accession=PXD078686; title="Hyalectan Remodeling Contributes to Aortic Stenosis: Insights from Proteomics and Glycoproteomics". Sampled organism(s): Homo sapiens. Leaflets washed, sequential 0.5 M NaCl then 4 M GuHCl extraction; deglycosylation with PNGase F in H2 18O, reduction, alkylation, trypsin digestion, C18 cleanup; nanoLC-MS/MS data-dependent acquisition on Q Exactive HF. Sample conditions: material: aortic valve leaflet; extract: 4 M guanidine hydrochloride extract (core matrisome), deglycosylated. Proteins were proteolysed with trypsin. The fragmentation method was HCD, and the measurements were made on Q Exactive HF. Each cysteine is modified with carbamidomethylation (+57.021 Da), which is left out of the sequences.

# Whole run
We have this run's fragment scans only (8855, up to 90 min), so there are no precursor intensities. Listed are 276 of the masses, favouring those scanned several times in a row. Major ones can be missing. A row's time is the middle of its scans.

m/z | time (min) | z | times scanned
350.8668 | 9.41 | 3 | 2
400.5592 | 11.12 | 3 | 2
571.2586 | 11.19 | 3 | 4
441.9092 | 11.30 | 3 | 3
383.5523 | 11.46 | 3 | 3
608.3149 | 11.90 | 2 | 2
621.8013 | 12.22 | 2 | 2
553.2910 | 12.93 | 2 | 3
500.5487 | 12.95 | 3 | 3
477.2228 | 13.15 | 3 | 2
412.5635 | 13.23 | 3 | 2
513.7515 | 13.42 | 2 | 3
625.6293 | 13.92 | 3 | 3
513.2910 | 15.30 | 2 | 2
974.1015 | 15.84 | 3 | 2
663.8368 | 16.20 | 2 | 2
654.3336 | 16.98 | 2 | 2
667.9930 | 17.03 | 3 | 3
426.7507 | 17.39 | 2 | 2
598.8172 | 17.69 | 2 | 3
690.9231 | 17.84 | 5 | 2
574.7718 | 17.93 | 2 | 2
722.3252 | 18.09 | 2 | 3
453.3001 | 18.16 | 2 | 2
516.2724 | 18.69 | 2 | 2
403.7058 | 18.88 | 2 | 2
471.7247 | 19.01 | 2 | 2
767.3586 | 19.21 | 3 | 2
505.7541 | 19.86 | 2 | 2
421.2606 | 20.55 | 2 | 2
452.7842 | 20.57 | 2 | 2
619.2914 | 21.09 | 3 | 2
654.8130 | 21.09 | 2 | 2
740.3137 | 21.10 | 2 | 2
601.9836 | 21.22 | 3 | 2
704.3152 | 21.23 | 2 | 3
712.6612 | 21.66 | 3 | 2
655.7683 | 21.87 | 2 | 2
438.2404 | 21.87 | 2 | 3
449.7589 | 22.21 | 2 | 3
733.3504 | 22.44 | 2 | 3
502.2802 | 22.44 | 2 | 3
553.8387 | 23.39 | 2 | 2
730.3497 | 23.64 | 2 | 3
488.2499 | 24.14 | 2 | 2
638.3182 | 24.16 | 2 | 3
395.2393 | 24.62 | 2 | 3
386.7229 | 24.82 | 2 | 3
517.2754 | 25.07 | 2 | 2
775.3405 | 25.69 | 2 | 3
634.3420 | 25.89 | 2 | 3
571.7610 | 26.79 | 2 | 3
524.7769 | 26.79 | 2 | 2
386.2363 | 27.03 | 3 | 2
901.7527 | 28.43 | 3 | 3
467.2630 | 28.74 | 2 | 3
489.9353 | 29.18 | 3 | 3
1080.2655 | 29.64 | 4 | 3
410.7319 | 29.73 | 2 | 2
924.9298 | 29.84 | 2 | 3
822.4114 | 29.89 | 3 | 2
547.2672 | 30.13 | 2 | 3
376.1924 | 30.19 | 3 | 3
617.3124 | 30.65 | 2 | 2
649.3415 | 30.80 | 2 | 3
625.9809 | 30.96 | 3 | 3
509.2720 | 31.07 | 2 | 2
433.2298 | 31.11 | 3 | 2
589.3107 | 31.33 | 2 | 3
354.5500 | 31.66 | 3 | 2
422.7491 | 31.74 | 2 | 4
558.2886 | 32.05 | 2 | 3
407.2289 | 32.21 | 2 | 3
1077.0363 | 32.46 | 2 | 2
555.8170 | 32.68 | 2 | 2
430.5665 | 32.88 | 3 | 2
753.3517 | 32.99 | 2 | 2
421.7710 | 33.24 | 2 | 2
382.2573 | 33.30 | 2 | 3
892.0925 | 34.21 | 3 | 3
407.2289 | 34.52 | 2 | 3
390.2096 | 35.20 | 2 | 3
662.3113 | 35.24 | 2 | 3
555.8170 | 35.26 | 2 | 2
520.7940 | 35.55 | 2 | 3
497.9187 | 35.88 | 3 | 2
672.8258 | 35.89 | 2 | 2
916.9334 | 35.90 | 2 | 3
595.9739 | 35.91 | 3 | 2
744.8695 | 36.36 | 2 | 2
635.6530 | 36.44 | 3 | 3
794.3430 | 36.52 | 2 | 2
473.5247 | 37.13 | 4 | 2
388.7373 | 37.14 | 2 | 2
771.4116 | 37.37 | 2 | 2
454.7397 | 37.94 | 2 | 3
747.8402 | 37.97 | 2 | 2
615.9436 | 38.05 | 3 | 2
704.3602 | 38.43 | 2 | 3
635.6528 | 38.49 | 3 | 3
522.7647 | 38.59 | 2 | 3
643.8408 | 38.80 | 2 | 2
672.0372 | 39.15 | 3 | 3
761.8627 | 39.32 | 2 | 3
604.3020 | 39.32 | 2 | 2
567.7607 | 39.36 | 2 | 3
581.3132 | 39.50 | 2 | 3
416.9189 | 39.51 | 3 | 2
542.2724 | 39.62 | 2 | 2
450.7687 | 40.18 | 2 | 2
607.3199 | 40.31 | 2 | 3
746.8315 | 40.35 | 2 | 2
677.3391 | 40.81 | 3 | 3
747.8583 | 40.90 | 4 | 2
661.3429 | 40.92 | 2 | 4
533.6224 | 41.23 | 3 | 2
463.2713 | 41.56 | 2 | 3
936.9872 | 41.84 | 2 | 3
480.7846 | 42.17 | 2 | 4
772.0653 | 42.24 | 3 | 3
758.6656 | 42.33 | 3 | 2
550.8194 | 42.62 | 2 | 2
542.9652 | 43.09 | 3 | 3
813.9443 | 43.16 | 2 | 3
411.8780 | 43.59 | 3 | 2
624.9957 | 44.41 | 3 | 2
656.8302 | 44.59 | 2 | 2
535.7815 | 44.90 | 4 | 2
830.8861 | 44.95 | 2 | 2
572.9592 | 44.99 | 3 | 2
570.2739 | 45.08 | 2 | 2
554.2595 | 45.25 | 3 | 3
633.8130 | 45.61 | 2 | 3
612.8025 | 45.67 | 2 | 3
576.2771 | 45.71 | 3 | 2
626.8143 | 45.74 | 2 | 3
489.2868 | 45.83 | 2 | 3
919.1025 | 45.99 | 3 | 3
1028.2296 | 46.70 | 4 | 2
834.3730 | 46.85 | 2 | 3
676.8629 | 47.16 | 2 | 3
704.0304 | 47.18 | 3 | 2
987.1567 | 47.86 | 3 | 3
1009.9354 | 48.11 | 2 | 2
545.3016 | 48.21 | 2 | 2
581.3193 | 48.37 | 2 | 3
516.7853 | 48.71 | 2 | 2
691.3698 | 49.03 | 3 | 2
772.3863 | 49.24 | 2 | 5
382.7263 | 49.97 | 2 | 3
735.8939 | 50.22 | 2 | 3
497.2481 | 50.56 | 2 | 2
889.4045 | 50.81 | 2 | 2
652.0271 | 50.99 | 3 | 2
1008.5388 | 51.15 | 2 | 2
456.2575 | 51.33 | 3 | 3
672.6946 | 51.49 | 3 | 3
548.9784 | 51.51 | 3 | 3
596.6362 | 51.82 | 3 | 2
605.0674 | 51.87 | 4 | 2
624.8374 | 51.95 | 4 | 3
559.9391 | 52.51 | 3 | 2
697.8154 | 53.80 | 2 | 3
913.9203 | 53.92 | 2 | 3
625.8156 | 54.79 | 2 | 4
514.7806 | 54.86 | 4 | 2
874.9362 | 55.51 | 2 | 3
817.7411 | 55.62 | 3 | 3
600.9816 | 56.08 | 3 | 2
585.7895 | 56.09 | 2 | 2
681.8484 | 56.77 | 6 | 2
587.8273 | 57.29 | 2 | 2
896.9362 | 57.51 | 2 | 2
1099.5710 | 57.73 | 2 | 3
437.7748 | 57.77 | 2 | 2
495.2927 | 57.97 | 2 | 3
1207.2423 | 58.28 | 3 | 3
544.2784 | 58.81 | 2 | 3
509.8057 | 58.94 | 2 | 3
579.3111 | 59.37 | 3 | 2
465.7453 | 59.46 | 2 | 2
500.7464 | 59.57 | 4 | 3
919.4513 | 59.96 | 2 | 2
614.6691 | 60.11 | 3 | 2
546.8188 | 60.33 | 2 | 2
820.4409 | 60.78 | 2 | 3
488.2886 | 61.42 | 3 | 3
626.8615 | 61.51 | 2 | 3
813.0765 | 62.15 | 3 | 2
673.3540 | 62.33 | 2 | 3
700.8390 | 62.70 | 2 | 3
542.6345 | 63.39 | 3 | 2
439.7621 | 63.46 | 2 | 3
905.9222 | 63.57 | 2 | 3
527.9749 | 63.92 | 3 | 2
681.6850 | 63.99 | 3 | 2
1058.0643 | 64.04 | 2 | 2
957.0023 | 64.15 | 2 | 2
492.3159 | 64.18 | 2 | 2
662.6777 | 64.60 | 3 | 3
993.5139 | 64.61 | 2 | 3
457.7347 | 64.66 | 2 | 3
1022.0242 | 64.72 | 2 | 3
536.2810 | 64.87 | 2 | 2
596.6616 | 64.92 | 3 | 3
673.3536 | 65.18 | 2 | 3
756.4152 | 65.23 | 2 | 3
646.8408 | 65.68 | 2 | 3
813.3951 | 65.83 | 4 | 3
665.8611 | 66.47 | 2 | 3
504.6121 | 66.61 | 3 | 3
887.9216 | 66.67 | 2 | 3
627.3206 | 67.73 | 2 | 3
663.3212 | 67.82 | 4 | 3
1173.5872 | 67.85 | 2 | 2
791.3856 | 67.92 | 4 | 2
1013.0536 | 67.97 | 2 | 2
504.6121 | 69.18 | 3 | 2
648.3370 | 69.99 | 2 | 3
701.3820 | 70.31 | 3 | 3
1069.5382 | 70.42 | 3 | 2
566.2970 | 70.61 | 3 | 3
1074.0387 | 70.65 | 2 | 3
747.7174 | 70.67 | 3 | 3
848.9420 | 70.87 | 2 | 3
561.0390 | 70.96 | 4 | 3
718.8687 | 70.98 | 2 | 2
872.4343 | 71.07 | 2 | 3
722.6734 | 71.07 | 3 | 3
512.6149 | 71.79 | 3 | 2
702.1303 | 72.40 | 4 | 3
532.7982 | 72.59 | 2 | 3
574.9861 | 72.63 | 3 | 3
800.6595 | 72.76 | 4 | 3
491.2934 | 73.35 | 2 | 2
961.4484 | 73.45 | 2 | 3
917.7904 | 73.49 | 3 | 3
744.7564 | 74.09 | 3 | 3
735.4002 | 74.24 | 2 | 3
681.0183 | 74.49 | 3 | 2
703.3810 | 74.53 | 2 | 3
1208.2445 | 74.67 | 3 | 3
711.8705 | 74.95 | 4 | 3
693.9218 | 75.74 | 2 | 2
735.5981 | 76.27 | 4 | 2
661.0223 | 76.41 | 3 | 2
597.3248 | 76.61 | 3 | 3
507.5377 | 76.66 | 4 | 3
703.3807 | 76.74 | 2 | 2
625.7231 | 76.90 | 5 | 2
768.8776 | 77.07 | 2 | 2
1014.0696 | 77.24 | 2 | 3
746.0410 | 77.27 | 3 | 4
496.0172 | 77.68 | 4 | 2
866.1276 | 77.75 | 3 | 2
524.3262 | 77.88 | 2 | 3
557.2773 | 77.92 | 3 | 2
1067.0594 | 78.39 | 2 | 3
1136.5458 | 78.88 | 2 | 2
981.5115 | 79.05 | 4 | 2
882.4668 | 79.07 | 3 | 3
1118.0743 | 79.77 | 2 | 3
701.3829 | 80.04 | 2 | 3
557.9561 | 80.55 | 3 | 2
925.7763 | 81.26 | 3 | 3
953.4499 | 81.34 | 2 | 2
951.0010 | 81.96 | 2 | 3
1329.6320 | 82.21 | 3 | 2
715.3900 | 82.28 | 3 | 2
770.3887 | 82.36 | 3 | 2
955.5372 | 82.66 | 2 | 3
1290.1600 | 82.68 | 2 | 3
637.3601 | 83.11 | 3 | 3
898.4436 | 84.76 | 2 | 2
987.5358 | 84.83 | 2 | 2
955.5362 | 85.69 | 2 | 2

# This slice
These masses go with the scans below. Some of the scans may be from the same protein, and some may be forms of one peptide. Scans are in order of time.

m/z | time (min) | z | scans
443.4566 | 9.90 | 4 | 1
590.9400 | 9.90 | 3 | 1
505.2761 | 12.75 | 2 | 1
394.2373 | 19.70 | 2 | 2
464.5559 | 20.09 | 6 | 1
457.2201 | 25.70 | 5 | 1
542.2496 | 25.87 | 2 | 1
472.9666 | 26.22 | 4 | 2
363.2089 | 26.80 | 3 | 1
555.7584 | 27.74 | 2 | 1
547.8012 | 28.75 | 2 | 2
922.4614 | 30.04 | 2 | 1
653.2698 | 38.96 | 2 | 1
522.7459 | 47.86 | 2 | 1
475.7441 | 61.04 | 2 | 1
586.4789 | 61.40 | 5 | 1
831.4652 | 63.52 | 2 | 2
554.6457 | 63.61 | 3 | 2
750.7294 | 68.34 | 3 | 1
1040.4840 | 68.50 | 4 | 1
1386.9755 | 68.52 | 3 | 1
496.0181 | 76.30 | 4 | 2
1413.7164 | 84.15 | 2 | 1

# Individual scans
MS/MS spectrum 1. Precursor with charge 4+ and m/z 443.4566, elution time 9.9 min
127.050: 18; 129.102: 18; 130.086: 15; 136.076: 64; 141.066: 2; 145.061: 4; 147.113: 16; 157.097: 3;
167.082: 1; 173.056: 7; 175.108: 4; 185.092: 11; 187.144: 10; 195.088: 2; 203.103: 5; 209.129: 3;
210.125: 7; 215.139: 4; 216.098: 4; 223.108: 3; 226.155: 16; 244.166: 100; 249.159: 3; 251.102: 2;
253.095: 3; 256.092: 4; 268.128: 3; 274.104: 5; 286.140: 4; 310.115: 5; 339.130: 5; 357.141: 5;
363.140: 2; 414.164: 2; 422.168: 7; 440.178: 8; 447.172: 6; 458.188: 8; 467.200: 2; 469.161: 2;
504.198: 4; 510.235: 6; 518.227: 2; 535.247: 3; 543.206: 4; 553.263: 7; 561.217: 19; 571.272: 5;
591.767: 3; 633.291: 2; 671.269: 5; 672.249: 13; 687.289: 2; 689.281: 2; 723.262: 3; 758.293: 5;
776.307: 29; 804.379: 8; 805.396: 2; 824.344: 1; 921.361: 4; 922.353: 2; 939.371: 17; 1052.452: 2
ID: GDTTTLYSQGGHGHDPK - very high
Peak assignments: {"y2": 244.166, "immonium Y": 136.076, "y1-H2O": 129.102, "y2-H2O": 226.155, "y1": 147.113, "y1-NH3": 130.086, "int(TT-H2O)": 185.092, "int(TL-CO)": 187.144, "y8": 804.379, "b5-H2O": 458.188, "b2": 173.056, "int(HGHD)": 447.172, "y10++": 510.235, "b4-H2O": 357.141, "b3": 274.104, "b6-H2O": 571.272, "int(GHD)": 310.115, "int(TT)": 203.103, "b3-H2O": 256.092, "a2": 145.061, "int(TT-CO)": 175.108, "int(TL)": 215.139, "int(SQ)": 216.098, "int(YS-CO)": 223.108, "y11++": 591.767, "int(HD)": 253.095, "int(GH)": 195.088, "int(YS)": 251.102}

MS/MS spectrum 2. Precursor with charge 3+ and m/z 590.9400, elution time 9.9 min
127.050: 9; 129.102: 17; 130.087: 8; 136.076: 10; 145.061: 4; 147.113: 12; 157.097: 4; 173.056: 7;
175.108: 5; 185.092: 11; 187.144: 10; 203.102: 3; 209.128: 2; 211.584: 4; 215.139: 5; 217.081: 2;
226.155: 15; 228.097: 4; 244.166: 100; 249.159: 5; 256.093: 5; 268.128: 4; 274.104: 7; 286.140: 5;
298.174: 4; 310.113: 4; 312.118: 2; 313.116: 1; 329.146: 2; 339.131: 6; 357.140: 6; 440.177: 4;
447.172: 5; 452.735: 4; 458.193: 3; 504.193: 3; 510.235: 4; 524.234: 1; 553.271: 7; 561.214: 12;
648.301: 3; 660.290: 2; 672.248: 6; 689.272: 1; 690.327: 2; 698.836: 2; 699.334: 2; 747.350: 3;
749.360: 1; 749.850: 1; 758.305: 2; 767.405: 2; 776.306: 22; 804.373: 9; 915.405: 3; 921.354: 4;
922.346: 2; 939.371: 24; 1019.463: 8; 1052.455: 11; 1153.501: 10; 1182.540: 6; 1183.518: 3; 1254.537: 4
Same neutral mass as scan 1, in a different charge state and at about the same time. Recurring here: that scan's b2, b3, y1, y2, y8 and y10++.
ID: GDTTTLYSQGGHGHDPK - very high
Peak assignments: {"y2": 244.166, "y1-H2O": 129.102, "y2-H2O": 226.155, "y1": 147.113, "int(TT-H2O)": 185.092, "immonium Y": 136.076, "int(TL-CO)": 187.144, "y8": 804.373, "y10": 1019.463, "y1-NH3": 130.087, "b2": 173.056, "b3": 274.104, "y5": 553.271, "b4-H2O": 357.140, "y11": 1182.540, "int(TL)": 215.139, "b3-H2O": 256.093, "int(TT-CO)": 175.108, "int(HGHD)": 447.172, "y10++": 510.235, "a2": 145.061, "int(GHD)": 310.113, "y9-NH3": 915.405, "b5-H2O": 458.193, "int(TT)": 203.102, "y7": 747.350, "y12++": 648.301, "y13++ M+1": 699.334, "y13++": 698.836, "int(DT)": 217.081, "y6": 690.327, "y14++": 749.360}

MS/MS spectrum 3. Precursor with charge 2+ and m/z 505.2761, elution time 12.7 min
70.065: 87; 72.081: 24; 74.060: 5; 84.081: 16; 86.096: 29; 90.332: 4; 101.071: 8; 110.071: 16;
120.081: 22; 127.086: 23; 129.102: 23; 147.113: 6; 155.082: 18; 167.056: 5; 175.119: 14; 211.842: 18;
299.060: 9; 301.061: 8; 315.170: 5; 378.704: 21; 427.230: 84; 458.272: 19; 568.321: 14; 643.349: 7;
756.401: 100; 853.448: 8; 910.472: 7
ID: VGPP(+15.99)GQP(+15.99)GLR - moderate
Peak assignments: {"y7": 756.401, "immonium P": 70.065, "y8++": 427.230, "immonium L/I": 86.096, "immonium V": 72.081, "a2": 129.102, "int(GP-CO)": 127.086, "y7++": 378.704, "y4": 458.272, "int(GP)": 155.082, "y1": 175.119, "immonium Q": 101.071, "y8": 853.448, "y6": 643.349, "y9": 910.472}

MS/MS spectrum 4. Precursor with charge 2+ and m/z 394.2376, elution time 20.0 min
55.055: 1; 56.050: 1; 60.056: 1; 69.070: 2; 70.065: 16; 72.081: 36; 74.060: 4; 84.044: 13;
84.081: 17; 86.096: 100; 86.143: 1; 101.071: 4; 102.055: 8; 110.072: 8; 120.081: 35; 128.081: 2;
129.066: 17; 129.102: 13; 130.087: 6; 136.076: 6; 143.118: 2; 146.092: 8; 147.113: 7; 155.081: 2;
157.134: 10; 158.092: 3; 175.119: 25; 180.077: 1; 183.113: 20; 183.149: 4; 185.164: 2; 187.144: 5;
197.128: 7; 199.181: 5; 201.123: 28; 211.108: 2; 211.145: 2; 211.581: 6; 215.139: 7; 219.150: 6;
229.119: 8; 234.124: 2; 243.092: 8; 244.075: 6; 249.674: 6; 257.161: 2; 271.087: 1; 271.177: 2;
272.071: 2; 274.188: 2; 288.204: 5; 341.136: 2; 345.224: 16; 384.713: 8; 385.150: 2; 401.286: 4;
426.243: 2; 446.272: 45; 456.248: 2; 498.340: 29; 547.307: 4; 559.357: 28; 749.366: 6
ID: EVITAVR - very high
Peak assignments: {"immonium L/I": 86.096, "y4": 446.272, "immonium V": 72.081, "a2": 201.123, "y5": 559.357, "y1": 175.119, "y3": 345.224, "immonium E-H2O": 84.044, "a1": 102.055, "b2": 229.119, "int(IT-H2O)": 197.128, "int(IT)": 215.139, "int(IT-CO)": 187.144, "immonium T": 74.060, "y1-NH3": 158.092, "y2": 274.188, "y2-NH3": 257.161, "b2-H2O": 211.108, "y5-H2O++": 271.177}

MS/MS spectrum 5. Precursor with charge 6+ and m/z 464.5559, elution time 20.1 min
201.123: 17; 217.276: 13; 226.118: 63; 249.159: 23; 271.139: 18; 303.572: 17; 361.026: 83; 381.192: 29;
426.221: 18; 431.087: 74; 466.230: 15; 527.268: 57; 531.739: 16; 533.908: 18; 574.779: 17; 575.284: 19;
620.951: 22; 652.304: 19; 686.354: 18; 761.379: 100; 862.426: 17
ID: GNVAVTVSGHTCQHWSAQTPHTHNR - high
Peak assignments: {"y6": 761.379, "y4": 527.268, "y6++": 381.192, "y15+++": 620.951, "y10++ M+1": 575.284, "y3": 426.221, "b3": 271.139, "y10++": 574.779, "int(VT)": 201.123, "y7": 862.426}

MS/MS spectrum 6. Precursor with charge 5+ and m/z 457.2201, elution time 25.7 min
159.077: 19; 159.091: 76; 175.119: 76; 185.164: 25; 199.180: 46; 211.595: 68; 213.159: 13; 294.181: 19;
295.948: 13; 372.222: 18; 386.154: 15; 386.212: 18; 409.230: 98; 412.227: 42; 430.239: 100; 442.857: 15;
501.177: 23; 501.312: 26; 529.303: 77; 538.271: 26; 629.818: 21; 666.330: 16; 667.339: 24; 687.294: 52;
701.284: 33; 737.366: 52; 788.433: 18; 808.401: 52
ID: RATTVTGTPCQDWAAQEPHR - high
Peak assignments: {"b4": 430.239, "y3": 409.230, "b5": 529.303, "y1": 175.119, "immonium W": 159.091, "y6": 737.366, "y7": 808.401, "b4-H2O": 412.227, "a5": 501.312, "y4": 538.271, "int(PCQD)": 501.177, "int(TG)": 159.077, "b8": 788.433, "y5": 666.330}

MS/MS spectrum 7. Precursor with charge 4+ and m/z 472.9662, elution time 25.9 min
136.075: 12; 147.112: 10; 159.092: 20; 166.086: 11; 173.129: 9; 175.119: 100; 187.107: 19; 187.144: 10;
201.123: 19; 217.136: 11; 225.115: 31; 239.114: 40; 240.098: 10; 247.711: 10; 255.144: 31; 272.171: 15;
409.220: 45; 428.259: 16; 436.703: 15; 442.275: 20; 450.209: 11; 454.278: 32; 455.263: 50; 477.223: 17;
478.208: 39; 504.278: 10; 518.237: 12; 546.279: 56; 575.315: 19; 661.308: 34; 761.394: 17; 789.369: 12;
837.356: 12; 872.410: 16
ID: QQTHMLDVM(+15.99)QDHFSR - very high
Peak assignments: {"y1": 175.119, "y4": 546.279, "y3": 409.220, "b2-H2O": 239.114, "b4-NH3": 478.208, "y5": 661.308, "y8++": 518.237, "y6": 789.369, "b7-NH3": 837.356, "b2-NH3": 240.098}

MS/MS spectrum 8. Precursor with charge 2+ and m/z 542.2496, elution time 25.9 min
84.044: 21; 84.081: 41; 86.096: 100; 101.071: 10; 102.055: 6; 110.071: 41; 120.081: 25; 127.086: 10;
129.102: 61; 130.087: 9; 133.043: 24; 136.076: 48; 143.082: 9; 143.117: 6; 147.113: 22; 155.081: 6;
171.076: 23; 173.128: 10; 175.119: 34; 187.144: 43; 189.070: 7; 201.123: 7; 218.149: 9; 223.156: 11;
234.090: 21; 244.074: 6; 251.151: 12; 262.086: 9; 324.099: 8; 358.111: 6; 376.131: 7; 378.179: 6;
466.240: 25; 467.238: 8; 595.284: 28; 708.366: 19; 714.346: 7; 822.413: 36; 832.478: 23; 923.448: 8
ID: CTNLEGSFR - very high
Peak assignments: {"immonium L/I": 86.096, "y7": 822.413, "y1": 175.119, "y5": 595.284, "y4": 466.240, "immonium F": 120.081, "a1": 133.043, "a2": 234.090, "immonium E-H2O": 84.044, "y6": 708.366, "b2": 262.086, "y8": 923.448, "b3": 376.131, "b2-H2O": 244.074, "immonium E": 102.055}

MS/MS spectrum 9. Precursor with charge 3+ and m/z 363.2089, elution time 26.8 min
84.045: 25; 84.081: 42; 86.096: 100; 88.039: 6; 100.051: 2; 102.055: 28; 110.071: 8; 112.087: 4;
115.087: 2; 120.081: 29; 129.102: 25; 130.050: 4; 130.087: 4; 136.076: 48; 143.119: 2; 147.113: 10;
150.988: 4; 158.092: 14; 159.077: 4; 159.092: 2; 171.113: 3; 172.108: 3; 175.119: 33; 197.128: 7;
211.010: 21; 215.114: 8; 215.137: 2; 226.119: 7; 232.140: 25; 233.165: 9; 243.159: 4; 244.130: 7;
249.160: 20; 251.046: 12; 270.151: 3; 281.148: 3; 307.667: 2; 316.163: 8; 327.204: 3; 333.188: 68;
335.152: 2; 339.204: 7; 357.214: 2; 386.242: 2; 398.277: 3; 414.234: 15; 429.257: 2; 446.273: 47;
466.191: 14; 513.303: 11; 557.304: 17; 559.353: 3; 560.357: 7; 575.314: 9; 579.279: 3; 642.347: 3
ID: DKIGVELTGR - very high
Peak assignments: {"immonium L/I": 86.096, "y3": 333.188, "y4": 446.273, "immonium K-NH3": 84.081, "y1": 175.119, "immonium E": 102.055, "y2": 232.140, "immonium E-H2O": 84.045, "y5-H2O": 557.304, "b4": 414.234, "y1-NH3": 158.092, "b5": 513.303, "y5": 575.314, "y2-NH3": 215.114, "y3-NH3": 316.163, "int(LT-H2O)": 197.128, "b3-H2O": 339.204, "b2": 244.130, "b2-H2O": 226.119, "a1": 88.039, "immonium R-NH3": 112.087, "int(TG)": 159.077, "int(IG)": 171.113, "b6": 642.347, "int(KIGV)": 398.277, "int(IG-CO)": 143.119, "int(LT)": 215.137, "a4": 386.242, "b3": 357.214}

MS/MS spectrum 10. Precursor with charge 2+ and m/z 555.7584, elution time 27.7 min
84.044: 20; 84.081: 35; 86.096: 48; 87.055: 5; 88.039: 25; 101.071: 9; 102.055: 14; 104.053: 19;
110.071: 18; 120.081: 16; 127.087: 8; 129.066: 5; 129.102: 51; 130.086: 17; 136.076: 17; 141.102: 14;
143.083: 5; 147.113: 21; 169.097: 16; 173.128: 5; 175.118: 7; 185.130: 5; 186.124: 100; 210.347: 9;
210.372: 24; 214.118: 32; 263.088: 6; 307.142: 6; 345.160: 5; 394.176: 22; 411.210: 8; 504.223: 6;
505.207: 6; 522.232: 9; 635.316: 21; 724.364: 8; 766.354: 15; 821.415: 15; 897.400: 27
ID: NVMMIQSCK - very high
Peak assignments: {"a2": 186.124, "y1-H2O": 129.102, "immonium L/I": 86.096, "immonium K-NH3": 84.081, "b2": 214.118, "y7": 897.400, "y3": 394.176, "y1": 147.113, "y5": 635.316, "immonium Q-NH3": 84.044, "immonium M": 104.053, "y1-NH3": 130.086, "y6": 766.354, "y4": 522.232, "immonium Q": 101.071, "y4-NH3": 505.207, "y4-H2O": 504.223, "int(MM)": 263.088, "y2": 307.142, "b3": 345.160, "a1": 87.055}

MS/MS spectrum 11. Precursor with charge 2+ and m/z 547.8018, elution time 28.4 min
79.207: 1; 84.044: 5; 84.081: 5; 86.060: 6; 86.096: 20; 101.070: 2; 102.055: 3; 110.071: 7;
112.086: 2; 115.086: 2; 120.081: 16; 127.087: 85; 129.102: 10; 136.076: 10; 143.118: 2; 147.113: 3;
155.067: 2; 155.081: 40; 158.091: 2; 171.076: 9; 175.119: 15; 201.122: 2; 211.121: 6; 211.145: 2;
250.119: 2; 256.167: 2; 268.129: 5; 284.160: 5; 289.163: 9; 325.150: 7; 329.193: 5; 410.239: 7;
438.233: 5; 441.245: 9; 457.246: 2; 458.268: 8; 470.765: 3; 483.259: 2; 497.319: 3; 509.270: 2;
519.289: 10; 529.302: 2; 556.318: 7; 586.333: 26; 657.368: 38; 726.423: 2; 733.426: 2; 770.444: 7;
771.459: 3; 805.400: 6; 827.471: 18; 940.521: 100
ID: GPSSGHPLKSK - low
Peak assignments: {"y9": 940.521, "a2": 127.087, "b2": 155.081, "immonium L/I": 86.096, "y1-H2O": 129.102, "y10++": 519.289, "immonium H": 110.071, "immonium K-NH3": 84.081, "y9++": 470.765, "y1": 147.113, "int(PL)": 211.145}

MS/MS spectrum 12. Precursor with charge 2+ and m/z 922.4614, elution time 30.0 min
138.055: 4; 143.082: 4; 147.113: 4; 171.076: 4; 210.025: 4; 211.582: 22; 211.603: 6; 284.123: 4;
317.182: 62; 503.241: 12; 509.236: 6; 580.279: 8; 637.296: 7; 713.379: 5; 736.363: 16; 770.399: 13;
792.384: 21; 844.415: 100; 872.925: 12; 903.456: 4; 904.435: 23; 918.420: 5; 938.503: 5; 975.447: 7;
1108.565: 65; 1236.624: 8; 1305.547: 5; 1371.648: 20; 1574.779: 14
ID: no peptide assigned

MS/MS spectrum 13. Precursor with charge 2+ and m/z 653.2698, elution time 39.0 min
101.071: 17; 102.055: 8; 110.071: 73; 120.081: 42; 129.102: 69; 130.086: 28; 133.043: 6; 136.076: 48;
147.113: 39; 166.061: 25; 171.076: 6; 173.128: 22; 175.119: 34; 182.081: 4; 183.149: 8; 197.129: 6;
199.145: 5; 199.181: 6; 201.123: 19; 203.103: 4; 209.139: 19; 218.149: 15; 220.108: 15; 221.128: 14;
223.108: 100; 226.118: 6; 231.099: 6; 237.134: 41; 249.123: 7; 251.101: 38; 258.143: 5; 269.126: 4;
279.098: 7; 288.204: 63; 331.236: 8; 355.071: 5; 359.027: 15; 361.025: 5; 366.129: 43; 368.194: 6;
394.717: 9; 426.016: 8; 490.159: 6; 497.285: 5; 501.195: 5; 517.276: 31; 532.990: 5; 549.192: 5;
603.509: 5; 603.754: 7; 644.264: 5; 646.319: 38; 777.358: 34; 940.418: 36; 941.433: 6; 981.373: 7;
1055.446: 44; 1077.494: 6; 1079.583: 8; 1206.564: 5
ID: SYDYMEGGDIR - high
Peak assignments: {"a2": 223.108, "y2": 288.204, "immonium Y": 136.076, "y9": 1055.446, "b3": 366.129, "b2": 251.101, "y6": 646.319, "y8": 940.418, "y1": 175.119, "y7": 777.358, "y5": 517.276, "immonium E": 102.055, "int(YD)": 279.098, "precursor-H2O++": 644.264}

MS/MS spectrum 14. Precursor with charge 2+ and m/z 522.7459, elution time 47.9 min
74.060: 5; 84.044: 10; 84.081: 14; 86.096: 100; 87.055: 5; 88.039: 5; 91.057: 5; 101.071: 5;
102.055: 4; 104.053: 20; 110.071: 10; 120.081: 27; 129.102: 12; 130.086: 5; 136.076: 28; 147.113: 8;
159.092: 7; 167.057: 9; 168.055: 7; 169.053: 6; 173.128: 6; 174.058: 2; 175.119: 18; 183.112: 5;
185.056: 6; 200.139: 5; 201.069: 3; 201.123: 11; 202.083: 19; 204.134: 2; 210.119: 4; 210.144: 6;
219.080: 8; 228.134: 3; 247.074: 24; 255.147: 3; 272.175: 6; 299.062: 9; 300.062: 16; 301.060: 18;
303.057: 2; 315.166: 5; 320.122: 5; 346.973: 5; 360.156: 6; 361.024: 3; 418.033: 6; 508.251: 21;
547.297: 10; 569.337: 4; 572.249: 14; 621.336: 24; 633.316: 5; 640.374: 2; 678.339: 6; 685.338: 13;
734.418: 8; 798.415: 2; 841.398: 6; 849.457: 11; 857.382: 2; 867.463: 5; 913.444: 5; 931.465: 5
ID: MDILSYM(+15.99)R - very high
Peak assignments: {"immonium L/I": 86.096, "immonium Y": 136.076, "b2": 247.074, "y5-CH4SO": 621.336, "y4-CH4SO": 508.251, "immonium M": 104.053, "y1": 175.119, "y4": 572.249, "y5": 685.338, "y6-CH4SO": 734.418, "a2": 219.080, "b3": 360.156, "y7": 913.444, "immonium D": 88.039, "y6": 798.415}

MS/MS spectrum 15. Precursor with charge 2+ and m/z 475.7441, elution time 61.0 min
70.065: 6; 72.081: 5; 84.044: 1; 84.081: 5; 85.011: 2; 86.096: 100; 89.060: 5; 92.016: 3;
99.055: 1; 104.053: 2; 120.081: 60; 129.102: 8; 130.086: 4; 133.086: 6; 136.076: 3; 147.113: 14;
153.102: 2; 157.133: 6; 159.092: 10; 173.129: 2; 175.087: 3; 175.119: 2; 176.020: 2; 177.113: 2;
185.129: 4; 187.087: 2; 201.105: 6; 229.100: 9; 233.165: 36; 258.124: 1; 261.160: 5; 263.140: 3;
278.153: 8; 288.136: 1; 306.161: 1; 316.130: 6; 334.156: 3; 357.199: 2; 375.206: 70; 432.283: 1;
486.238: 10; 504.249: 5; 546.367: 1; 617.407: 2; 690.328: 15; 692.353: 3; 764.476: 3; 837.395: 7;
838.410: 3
ID: LFWEPMK - very high
Peak assignments: {"immonium L/I": 86.096, "y3": 375.206, "immonium F": 120.081, "a2": 233.165, "y5": 690.328, "y1": 147.113, "immonium W": 159.092, "y4-H2O": 486.238, "int(PM)": 229.100, "y1-H2O": 129.102, "y2": 278.153, "y6": 837.395, "int(PM-CO)": 201.105, "immonium P": 70.065, "int(WE)": 316.130, "y4": 504.249, "immonium K-NH3": 84.081, "b2": 261.160, "y1-NH3": 130.086, "int(FW)": 334.156, "immonium M": 104.053, "int(FW-CO)": 306.161, "int(WE-CO)": 288.136, "immonium E-H2O": 84.044}

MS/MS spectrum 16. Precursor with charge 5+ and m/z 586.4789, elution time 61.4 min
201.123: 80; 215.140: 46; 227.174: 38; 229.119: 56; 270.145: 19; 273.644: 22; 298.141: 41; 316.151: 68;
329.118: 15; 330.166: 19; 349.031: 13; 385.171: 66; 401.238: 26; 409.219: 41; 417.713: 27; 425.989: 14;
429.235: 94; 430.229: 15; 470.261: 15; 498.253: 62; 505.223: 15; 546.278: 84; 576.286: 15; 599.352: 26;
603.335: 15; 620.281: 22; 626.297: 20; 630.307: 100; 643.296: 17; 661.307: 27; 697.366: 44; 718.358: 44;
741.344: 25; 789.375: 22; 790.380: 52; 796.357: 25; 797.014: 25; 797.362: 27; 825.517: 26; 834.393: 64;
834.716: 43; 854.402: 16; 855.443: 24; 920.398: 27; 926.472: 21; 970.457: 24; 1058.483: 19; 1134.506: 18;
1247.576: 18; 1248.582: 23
Compared with scan 7, the neutral mass is about 1039.52 Da heavier. Recurring here: that scan's y3, y4, y5 and y6.
ID: IDSLLENDRQQTHMLDVMQDHFSR - high
Peak assignments: {"b4": 429.235, "y4": 546.278, "a2": 201.123, "b3": 316.151, "b2": 229.119, "y3": 409.219, "b3-H2O": 298.141, "y5": 661.307, "y7": 920.398, "a4": 401.238, "y19+++": 796.357, "y10 M+1": 1248.582, "y4++": 273.644, "y6": 789.375, "y9": 1134.506, "y10": 1247.576, "y5-H2O": 643.296, "int(LLEN)": 470.261}

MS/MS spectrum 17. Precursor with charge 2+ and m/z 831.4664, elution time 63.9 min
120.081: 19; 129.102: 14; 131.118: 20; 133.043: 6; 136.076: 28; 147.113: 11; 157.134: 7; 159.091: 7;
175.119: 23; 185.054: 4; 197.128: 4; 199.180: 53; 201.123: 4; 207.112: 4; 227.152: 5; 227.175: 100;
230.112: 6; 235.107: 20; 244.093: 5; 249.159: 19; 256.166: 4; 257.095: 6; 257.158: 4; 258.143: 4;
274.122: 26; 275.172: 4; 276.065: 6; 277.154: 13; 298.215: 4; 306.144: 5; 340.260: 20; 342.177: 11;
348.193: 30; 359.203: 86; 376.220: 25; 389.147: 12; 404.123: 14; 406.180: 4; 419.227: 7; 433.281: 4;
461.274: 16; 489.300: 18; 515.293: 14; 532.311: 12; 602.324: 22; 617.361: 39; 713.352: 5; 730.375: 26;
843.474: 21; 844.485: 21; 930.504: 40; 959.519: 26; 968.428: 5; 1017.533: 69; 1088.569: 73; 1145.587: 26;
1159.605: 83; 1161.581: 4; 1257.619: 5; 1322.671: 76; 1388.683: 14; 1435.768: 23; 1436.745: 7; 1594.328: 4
ID: LLIYAASSLQSGVPSR - very high
Peak assignments: {"b2": 227.175, "y3": 359.203, "y12": 1159.605, "y13": 1322.671, "y11": 1088.569, "y10": 1017.533, "a2": 199.180, "y9": 930.504, "int(IYA)": 348.193, "immonium Y": 136.076, "y14": 1435.768, "y1": 175.119, "y6": 602.324, "y8 M+1": 844.485, "y8": 843.474, "b3": 340.260, "int(YA)": 235.107, "int(IY-CO)": 249.159, "int(LIYA)": 461.274, "y5": 515.293, "int(IY)": 277.154, "y3-NH3": 342.177, "int(IYAA)": 419.227, "int(AAS)": 230.112, "int(YAA)": 306.144, "y7-NH3": 713.352, "int(VP)": 197.128, "int(YA-CO)": 207.112, "int(SL)": 201.123}

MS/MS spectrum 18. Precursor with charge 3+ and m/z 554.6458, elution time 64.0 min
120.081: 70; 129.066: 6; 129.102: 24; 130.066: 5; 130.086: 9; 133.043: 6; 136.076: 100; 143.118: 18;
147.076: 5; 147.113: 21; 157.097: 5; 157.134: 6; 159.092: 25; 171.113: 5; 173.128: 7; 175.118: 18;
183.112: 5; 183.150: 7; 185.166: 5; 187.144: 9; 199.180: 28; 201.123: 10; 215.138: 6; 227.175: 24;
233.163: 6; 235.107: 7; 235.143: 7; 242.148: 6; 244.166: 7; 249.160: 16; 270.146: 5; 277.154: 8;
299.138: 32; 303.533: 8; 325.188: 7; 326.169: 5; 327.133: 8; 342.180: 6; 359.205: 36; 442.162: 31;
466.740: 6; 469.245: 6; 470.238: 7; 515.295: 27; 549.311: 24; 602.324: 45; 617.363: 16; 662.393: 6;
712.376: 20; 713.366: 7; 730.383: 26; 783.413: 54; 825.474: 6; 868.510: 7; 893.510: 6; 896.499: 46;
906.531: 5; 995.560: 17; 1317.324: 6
Same neutral mass as scan 17, in a different charge state and at about the same time. The peaks in common include scan 17's b2, y1, y3, y5 and y6.
ID: LLIYAASSLQSGVPSR - high
Peak assignments: {"immonium Y": 136.076, "y6": 602.324, "y3": 359.205, "a2": 199.180, "y5": 515.295, "y7": 730.383, "b2": 227.175, "y7-H2O": 712.376, "y1": 175.118, "y7-NH3": 713.366, "y3-NH3": 342.180}

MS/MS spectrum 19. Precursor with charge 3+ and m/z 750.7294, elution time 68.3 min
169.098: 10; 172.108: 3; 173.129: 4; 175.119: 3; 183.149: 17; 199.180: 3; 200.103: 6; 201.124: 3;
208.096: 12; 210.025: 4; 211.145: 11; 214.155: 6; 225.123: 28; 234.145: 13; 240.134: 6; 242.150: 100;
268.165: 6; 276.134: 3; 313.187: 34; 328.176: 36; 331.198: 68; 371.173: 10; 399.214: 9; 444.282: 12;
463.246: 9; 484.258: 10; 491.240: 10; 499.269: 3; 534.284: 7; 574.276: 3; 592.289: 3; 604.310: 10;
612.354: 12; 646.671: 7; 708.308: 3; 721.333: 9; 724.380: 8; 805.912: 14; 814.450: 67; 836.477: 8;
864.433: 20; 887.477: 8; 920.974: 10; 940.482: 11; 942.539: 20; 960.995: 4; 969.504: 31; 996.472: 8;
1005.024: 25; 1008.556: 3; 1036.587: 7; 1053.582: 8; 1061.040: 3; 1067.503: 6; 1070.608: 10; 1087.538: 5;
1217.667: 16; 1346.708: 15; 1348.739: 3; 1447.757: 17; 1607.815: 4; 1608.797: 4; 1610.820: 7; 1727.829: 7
ID: LQAPLN(+0.98)YTEFQKPICLPSK as its M+2 isotope - moderate; or LQAPLNYTEFQKPICLPSK as its M+3 isotope - very low
The 1 Da shift has two readings: isotope or deamidation.
Peak assignments (top candidate): {"b2": 242.150, "y3": 331.198, "y7": 814.450, "b3": 313.187, "b2-NH3": 225.123, "y8": 942.539, "int(PL-CO)": 183.149, "y12": 1447.757, "y10": 1217.667, "y11": 1346.708, "y13++": 805.912, "y2": 234.145, "y4": 444.282, "int(PL)": 211.145, "y9": 1070.608, "int(PIC)": 371.173, "y5": 604.310, "int(PICL)": 484.258, "int(AP)": 169.098, "y7-NH3++": 399.214, "y12++": 724.380, "y9-NH3": 1053.582, "y13": 1610.820, "a2": 214.155, "int(QA)": 200.103, "int(FQ)": 276.134, "int(KPIC)": 499.269, "int(QA-CO)": 172.108}

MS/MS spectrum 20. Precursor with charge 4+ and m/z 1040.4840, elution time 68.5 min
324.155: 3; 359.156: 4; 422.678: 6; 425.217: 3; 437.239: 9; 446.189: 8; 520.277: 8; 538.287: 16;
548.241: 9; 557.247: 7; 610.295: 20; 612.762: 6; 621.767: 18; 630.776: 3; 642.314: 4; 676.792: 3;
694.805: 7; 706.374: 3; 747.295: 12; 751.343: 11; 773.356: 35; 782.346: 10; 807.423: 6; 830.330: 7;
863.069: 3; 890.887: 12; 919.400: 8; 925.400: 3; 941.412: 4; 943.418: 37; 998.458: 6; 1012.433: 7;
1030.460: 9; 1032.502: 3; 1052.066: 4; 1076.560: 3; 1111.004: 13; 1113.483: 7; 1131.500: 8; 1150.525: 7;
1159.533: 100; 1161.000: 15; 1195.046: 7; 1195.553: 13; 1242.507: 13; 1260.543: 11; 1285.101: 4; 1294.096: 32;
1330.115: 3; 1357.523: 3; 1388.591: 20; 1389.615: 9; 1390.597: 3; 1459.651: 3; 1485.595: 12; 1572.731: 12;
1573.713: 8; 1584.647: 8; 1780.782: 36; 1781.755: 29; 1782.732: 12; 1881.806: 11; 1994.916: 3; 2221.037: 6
ID: IPSCDSSPVSTEQLAPTAPPELTPVVQDCYHGDGQSYR - high
Peak assignments: {"y20++": 1159.533, "b9": 943.418, "y15": 1780.782, "y20+++": 773.356, "y23++": 1294.096, "y5": 610.295, "b13": 1388.591, "int(PPELT)": 538.287, "y19++": 1111.004, "y21++ M+1": 1195.553, "y10": 1242.507, "y15++": 890.887, "y12": 1485.595, "b15": 1572.731, "b7": 747.295, "y16": 1881.806, "b12": 1260.543, "y7": 782.346, "b10": 1030.460, "int(PPEL)": 437.239, "int(STEQ)": 446.189, "y8": 919.400, "b11": 1131.500, "y13": 1584.647, "y20-H2O++": 1150.525, "y21++": 1195.046, "b10-H2O": 1012.433, "b11-H2O": 1113.483, "int(PVSTEQ)": 642.314, "y16++": 941.412, "y23-H2O++": 1285.101, "int(TEQ)": 359.156, "y23+++": 863.069, "y11": 1357.523, "y17": 1994.916, "y3": 425.217, "int(PPE)": 324.155, "b9-H2O": 925.400}

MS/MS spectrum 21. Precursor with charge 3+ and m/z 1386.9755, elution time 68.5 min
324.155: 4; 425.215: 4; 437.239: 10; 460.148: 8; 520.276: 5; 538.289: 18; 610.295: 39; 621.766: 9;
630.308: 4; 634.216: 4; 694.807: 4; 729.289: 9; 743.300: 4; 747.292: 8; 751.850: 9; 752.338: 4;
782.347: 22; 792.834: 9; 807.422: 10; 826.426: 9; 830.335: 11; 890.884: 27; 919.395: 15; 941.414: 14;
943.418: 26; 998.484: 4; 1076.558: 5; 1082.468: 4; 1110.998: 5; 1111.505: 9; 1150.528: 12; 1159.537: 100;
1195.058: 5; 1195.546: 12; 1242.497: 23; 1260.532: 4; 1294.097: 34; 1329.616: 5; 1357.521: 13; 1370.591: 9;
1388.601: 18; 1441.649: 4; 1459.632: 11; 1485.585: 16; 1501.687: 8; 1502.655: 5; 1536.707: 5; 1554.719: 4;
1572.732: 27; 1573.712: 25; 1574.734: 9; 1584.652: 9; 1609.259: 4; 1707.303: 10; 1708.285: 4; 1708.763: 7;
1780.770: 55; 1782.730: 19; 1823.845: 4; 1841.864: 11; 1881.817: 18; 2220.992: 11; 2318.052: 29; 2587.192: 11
Same neutral mass as scan 20, at another charge and at about the same time. Recurring here: scan 20's y15, y15++, y16, y16++, y19++, y20++, y21++ and y23++.
ID: IPSCDSSPVSTEQLAPTAPPELTPVVQDCYHGDGQSYR - very high
Peak assignments: {"y20++": 1159.537, "y15": 1780.770, "y5": 610.295, "y23++": 1294.097, "y20": 2318.052, "b15": 1572.732, "y15++": 890.884, "b9": 943.418, "y10": 1242.497, "y7": 782.347, "b13": 1388.601, "y16": 1881.817, "int(PPELT)": 538.289, "y12": 1485.585, "y8": 919.395, "y16++": 941.414, "y11": 1357.521, "y20-H2O++": 1150.528, "y23": 2587.192, "b18": 1841.864, "y19": 2220.992, "int(PPEL)": 437.239, "b7-H2O": 729.289, "y13": 1584.652, "y19++ M+1": 1111.505, "y13++": 792.834, "b13-H2O": 1370.591, "b7": 747.292, "int(PSCD)": 460.148, "b14": 1501.687, "y19++": 1110.998, "y24++": 1329.616, "y21++": 1195.058, "y12++": 743.300, "b12": 1260.532, "y3": 425.215, "int(PPE)": 324.155, "int(PSCDSS)": 634.216, "y9": 1082.468, "b18-H2O": 1823.845, "b15-H2O": 1554.719}

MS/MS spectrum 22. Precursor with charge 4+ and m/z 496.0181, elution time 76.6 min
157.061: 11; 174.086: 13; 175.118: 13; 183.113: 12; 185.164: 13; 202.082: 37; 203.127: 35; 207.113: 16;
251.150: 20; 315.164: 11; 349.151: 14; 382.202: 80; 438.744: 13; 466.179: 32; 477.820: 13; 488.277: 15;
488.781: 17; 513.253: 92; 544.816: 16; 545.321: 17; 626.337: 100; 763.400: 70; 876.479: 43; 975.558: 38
ID: IFTGSTRLDGNAIVDFVR - low
Peak assignments: {"b7++": 382.202, "b7": 763.400, "b8": 876.479, "b8++": 438.744, "y1": 175.118}

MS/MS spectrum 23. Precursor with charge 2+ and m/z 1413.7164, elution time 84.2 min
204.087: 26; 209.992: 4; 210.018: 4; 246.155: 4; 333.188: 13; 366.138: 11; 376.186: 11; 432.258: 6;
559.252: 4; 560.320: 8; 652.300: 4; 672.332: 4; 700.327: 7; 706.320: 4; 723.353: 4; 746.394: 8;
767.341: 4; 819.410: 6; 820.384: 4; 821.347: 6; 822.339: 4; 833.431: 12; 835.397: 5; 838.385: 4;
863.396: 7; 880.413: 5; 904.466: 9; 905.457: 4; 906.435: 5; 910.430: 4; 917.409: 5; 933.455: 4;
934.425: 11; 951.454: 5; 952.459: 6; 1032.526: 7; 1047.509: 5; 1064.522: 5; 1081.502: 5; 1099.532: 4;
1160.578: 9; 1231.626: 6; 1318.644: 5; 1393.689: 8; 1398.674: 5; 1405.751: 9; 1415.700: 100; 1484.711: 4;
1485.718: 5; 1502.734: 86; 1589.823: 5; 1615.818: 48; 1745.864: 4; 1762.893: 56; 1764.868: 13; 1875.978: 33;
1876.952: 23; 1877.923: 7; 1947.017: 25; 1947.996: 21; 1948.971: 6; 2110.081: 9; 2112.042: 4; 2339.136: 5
ID: IDFLNNYALFLSPSAQQASWQVSAR - very high
Peak assignments: {"y13": 1415.700, "y14": 1502.734, "y16": 1762.893, "y15": 1615.818, "y17": 1875.978, "y18": 1947.017, "y3": 333.188, "y7": 833.431, "b3": 376.186, "b8-NH3": 934.425, "y19": 2110.081, "y8": 904.466, "y10": 1160.578, "y5": 560.320, "b12-H2O": 1393.689, "y6": 746.394, "b6-NH3": 700.327, "y9": 1032.526, "b7-NH3": 863.396, "y4": 432.258, "y11": 1231.626, "b9-NH3": 1047.509, "b7": 880.413, "b9": 1064.522, "y13-NH3": 1398.674, "y14-NH3": 1485.718, "b8": 951.454, "y12": 1318.644, "y14-H2O": 1484.711, "y16-NH3": 1745.864, "y2": 246.155, "b8-H2O": 933.455}

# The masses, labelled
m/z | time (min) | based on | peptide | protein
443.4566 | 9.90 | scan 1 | GDTTTLYSQGGHGHDPK | LTBP2
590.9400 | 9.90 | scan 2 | GDTTTLYSQGGHGHDPK | LTBP2
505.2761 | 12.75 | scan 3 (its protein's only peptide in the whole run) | VGPP(+15.99)GQP(+15.99)GLR (uncertain) | COL8A2, if the peptide is right (rests on one peptide)
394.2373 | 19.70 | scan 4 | EVITAVR | COL6A3
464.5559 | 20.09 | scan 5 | GNVAVTVSGHTCQHWSAQTPHTHNR | PLG
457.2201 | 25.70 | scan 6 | RATTVTGTPCQDWAAQEPHR | PLG
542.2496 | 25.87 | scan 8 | CTNLEGSFR | LTBP2
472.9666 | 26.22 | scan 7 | QQTHMLDVM(+15.99)QDHFSR | CLU
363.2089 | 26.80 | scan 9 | DKIGVELTGR | APOB
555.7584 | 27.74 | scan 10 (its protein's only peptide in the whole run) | NVMMIQSCK | CCN1 (rests on one peptide)
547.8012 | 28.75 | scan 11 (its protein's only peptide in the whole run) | GPSSGHPLKSK (only a guess) | ZNF469, if the peptide is right (rests on one peptide)
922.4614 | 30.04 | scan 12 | unknown | -
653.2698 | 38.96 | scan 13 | SYDYMEGGDIR | FGF7
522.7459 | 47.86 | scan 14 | MDILSYM(+15.99)R | GPX3
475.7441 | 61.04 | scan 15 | LFWEPMK | GPX3 (or a close relative)
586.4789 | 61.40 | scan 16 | IDSLLENDRQQTHMLDVMQDHFSR | CLU
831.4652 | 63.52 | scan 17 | LLIYAASSLQSGVPSR | IGKV1-39 (or a close relative)
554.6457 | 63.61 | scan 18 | LLIYAASSLQSGVPSR | IGKV1-39 (or a close relative)
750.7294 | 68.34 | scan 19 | LQAPLN(+0.98)YTEFQKPICLPSK as its M+2 isotope (uncertain) | KLKB1
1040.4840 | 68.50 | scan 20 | IPSCDSSPVSTEQLAPTAPPELTPVVQDCYHGDGQSYR | PLG
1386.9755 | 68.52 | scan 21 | IPSCDSSPVSTEQLAPTAPPELTPVVQDCYHGDGQSYR | PLG
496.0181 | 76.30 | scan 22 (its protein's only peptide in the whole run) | IFTGSTRLDGNAIVDFVR (uncertain) | ARFGEF1 (or a close relative), if the peptide is right (rests on one peptide)
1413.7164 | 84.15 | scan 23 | IDFLNNYALFLSPSAQQASWQVSAR | APOB

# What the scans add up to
- Scans 1, 2 and 8: 2 peptides of Latent-transforming growth factor beta-binding protein 2 (LTBP2, Q14767). These scans cover residues 376-392 and 1025-1033 of its 1821 residues.
- Scans 5, 6, 20 and 21: 3 peptides of Plasminogen (PLG, P00747). These scans cover residues 285-309, 349-386 and 493-512 of its 810 residues.
- Scans 7 and 16: 2 peptides of Clusterin (CLU, P10909). These scans cover residues 159-182 of its 449 residues.
- Scans 9 and 23: 2 peptides of Apolipoprotein B-100 (APOB, P04114). These scans cover residues 2003-2012 and 3068-3092 of its 4563 residues.
- Scans 14 and 15: 2 peptides of Glutathione peroxidase 3 (GPX3, P22352). These scans cover residues 169-175 and 209-216 of its 226 residues. 1 of the peptides could also come from a close relative.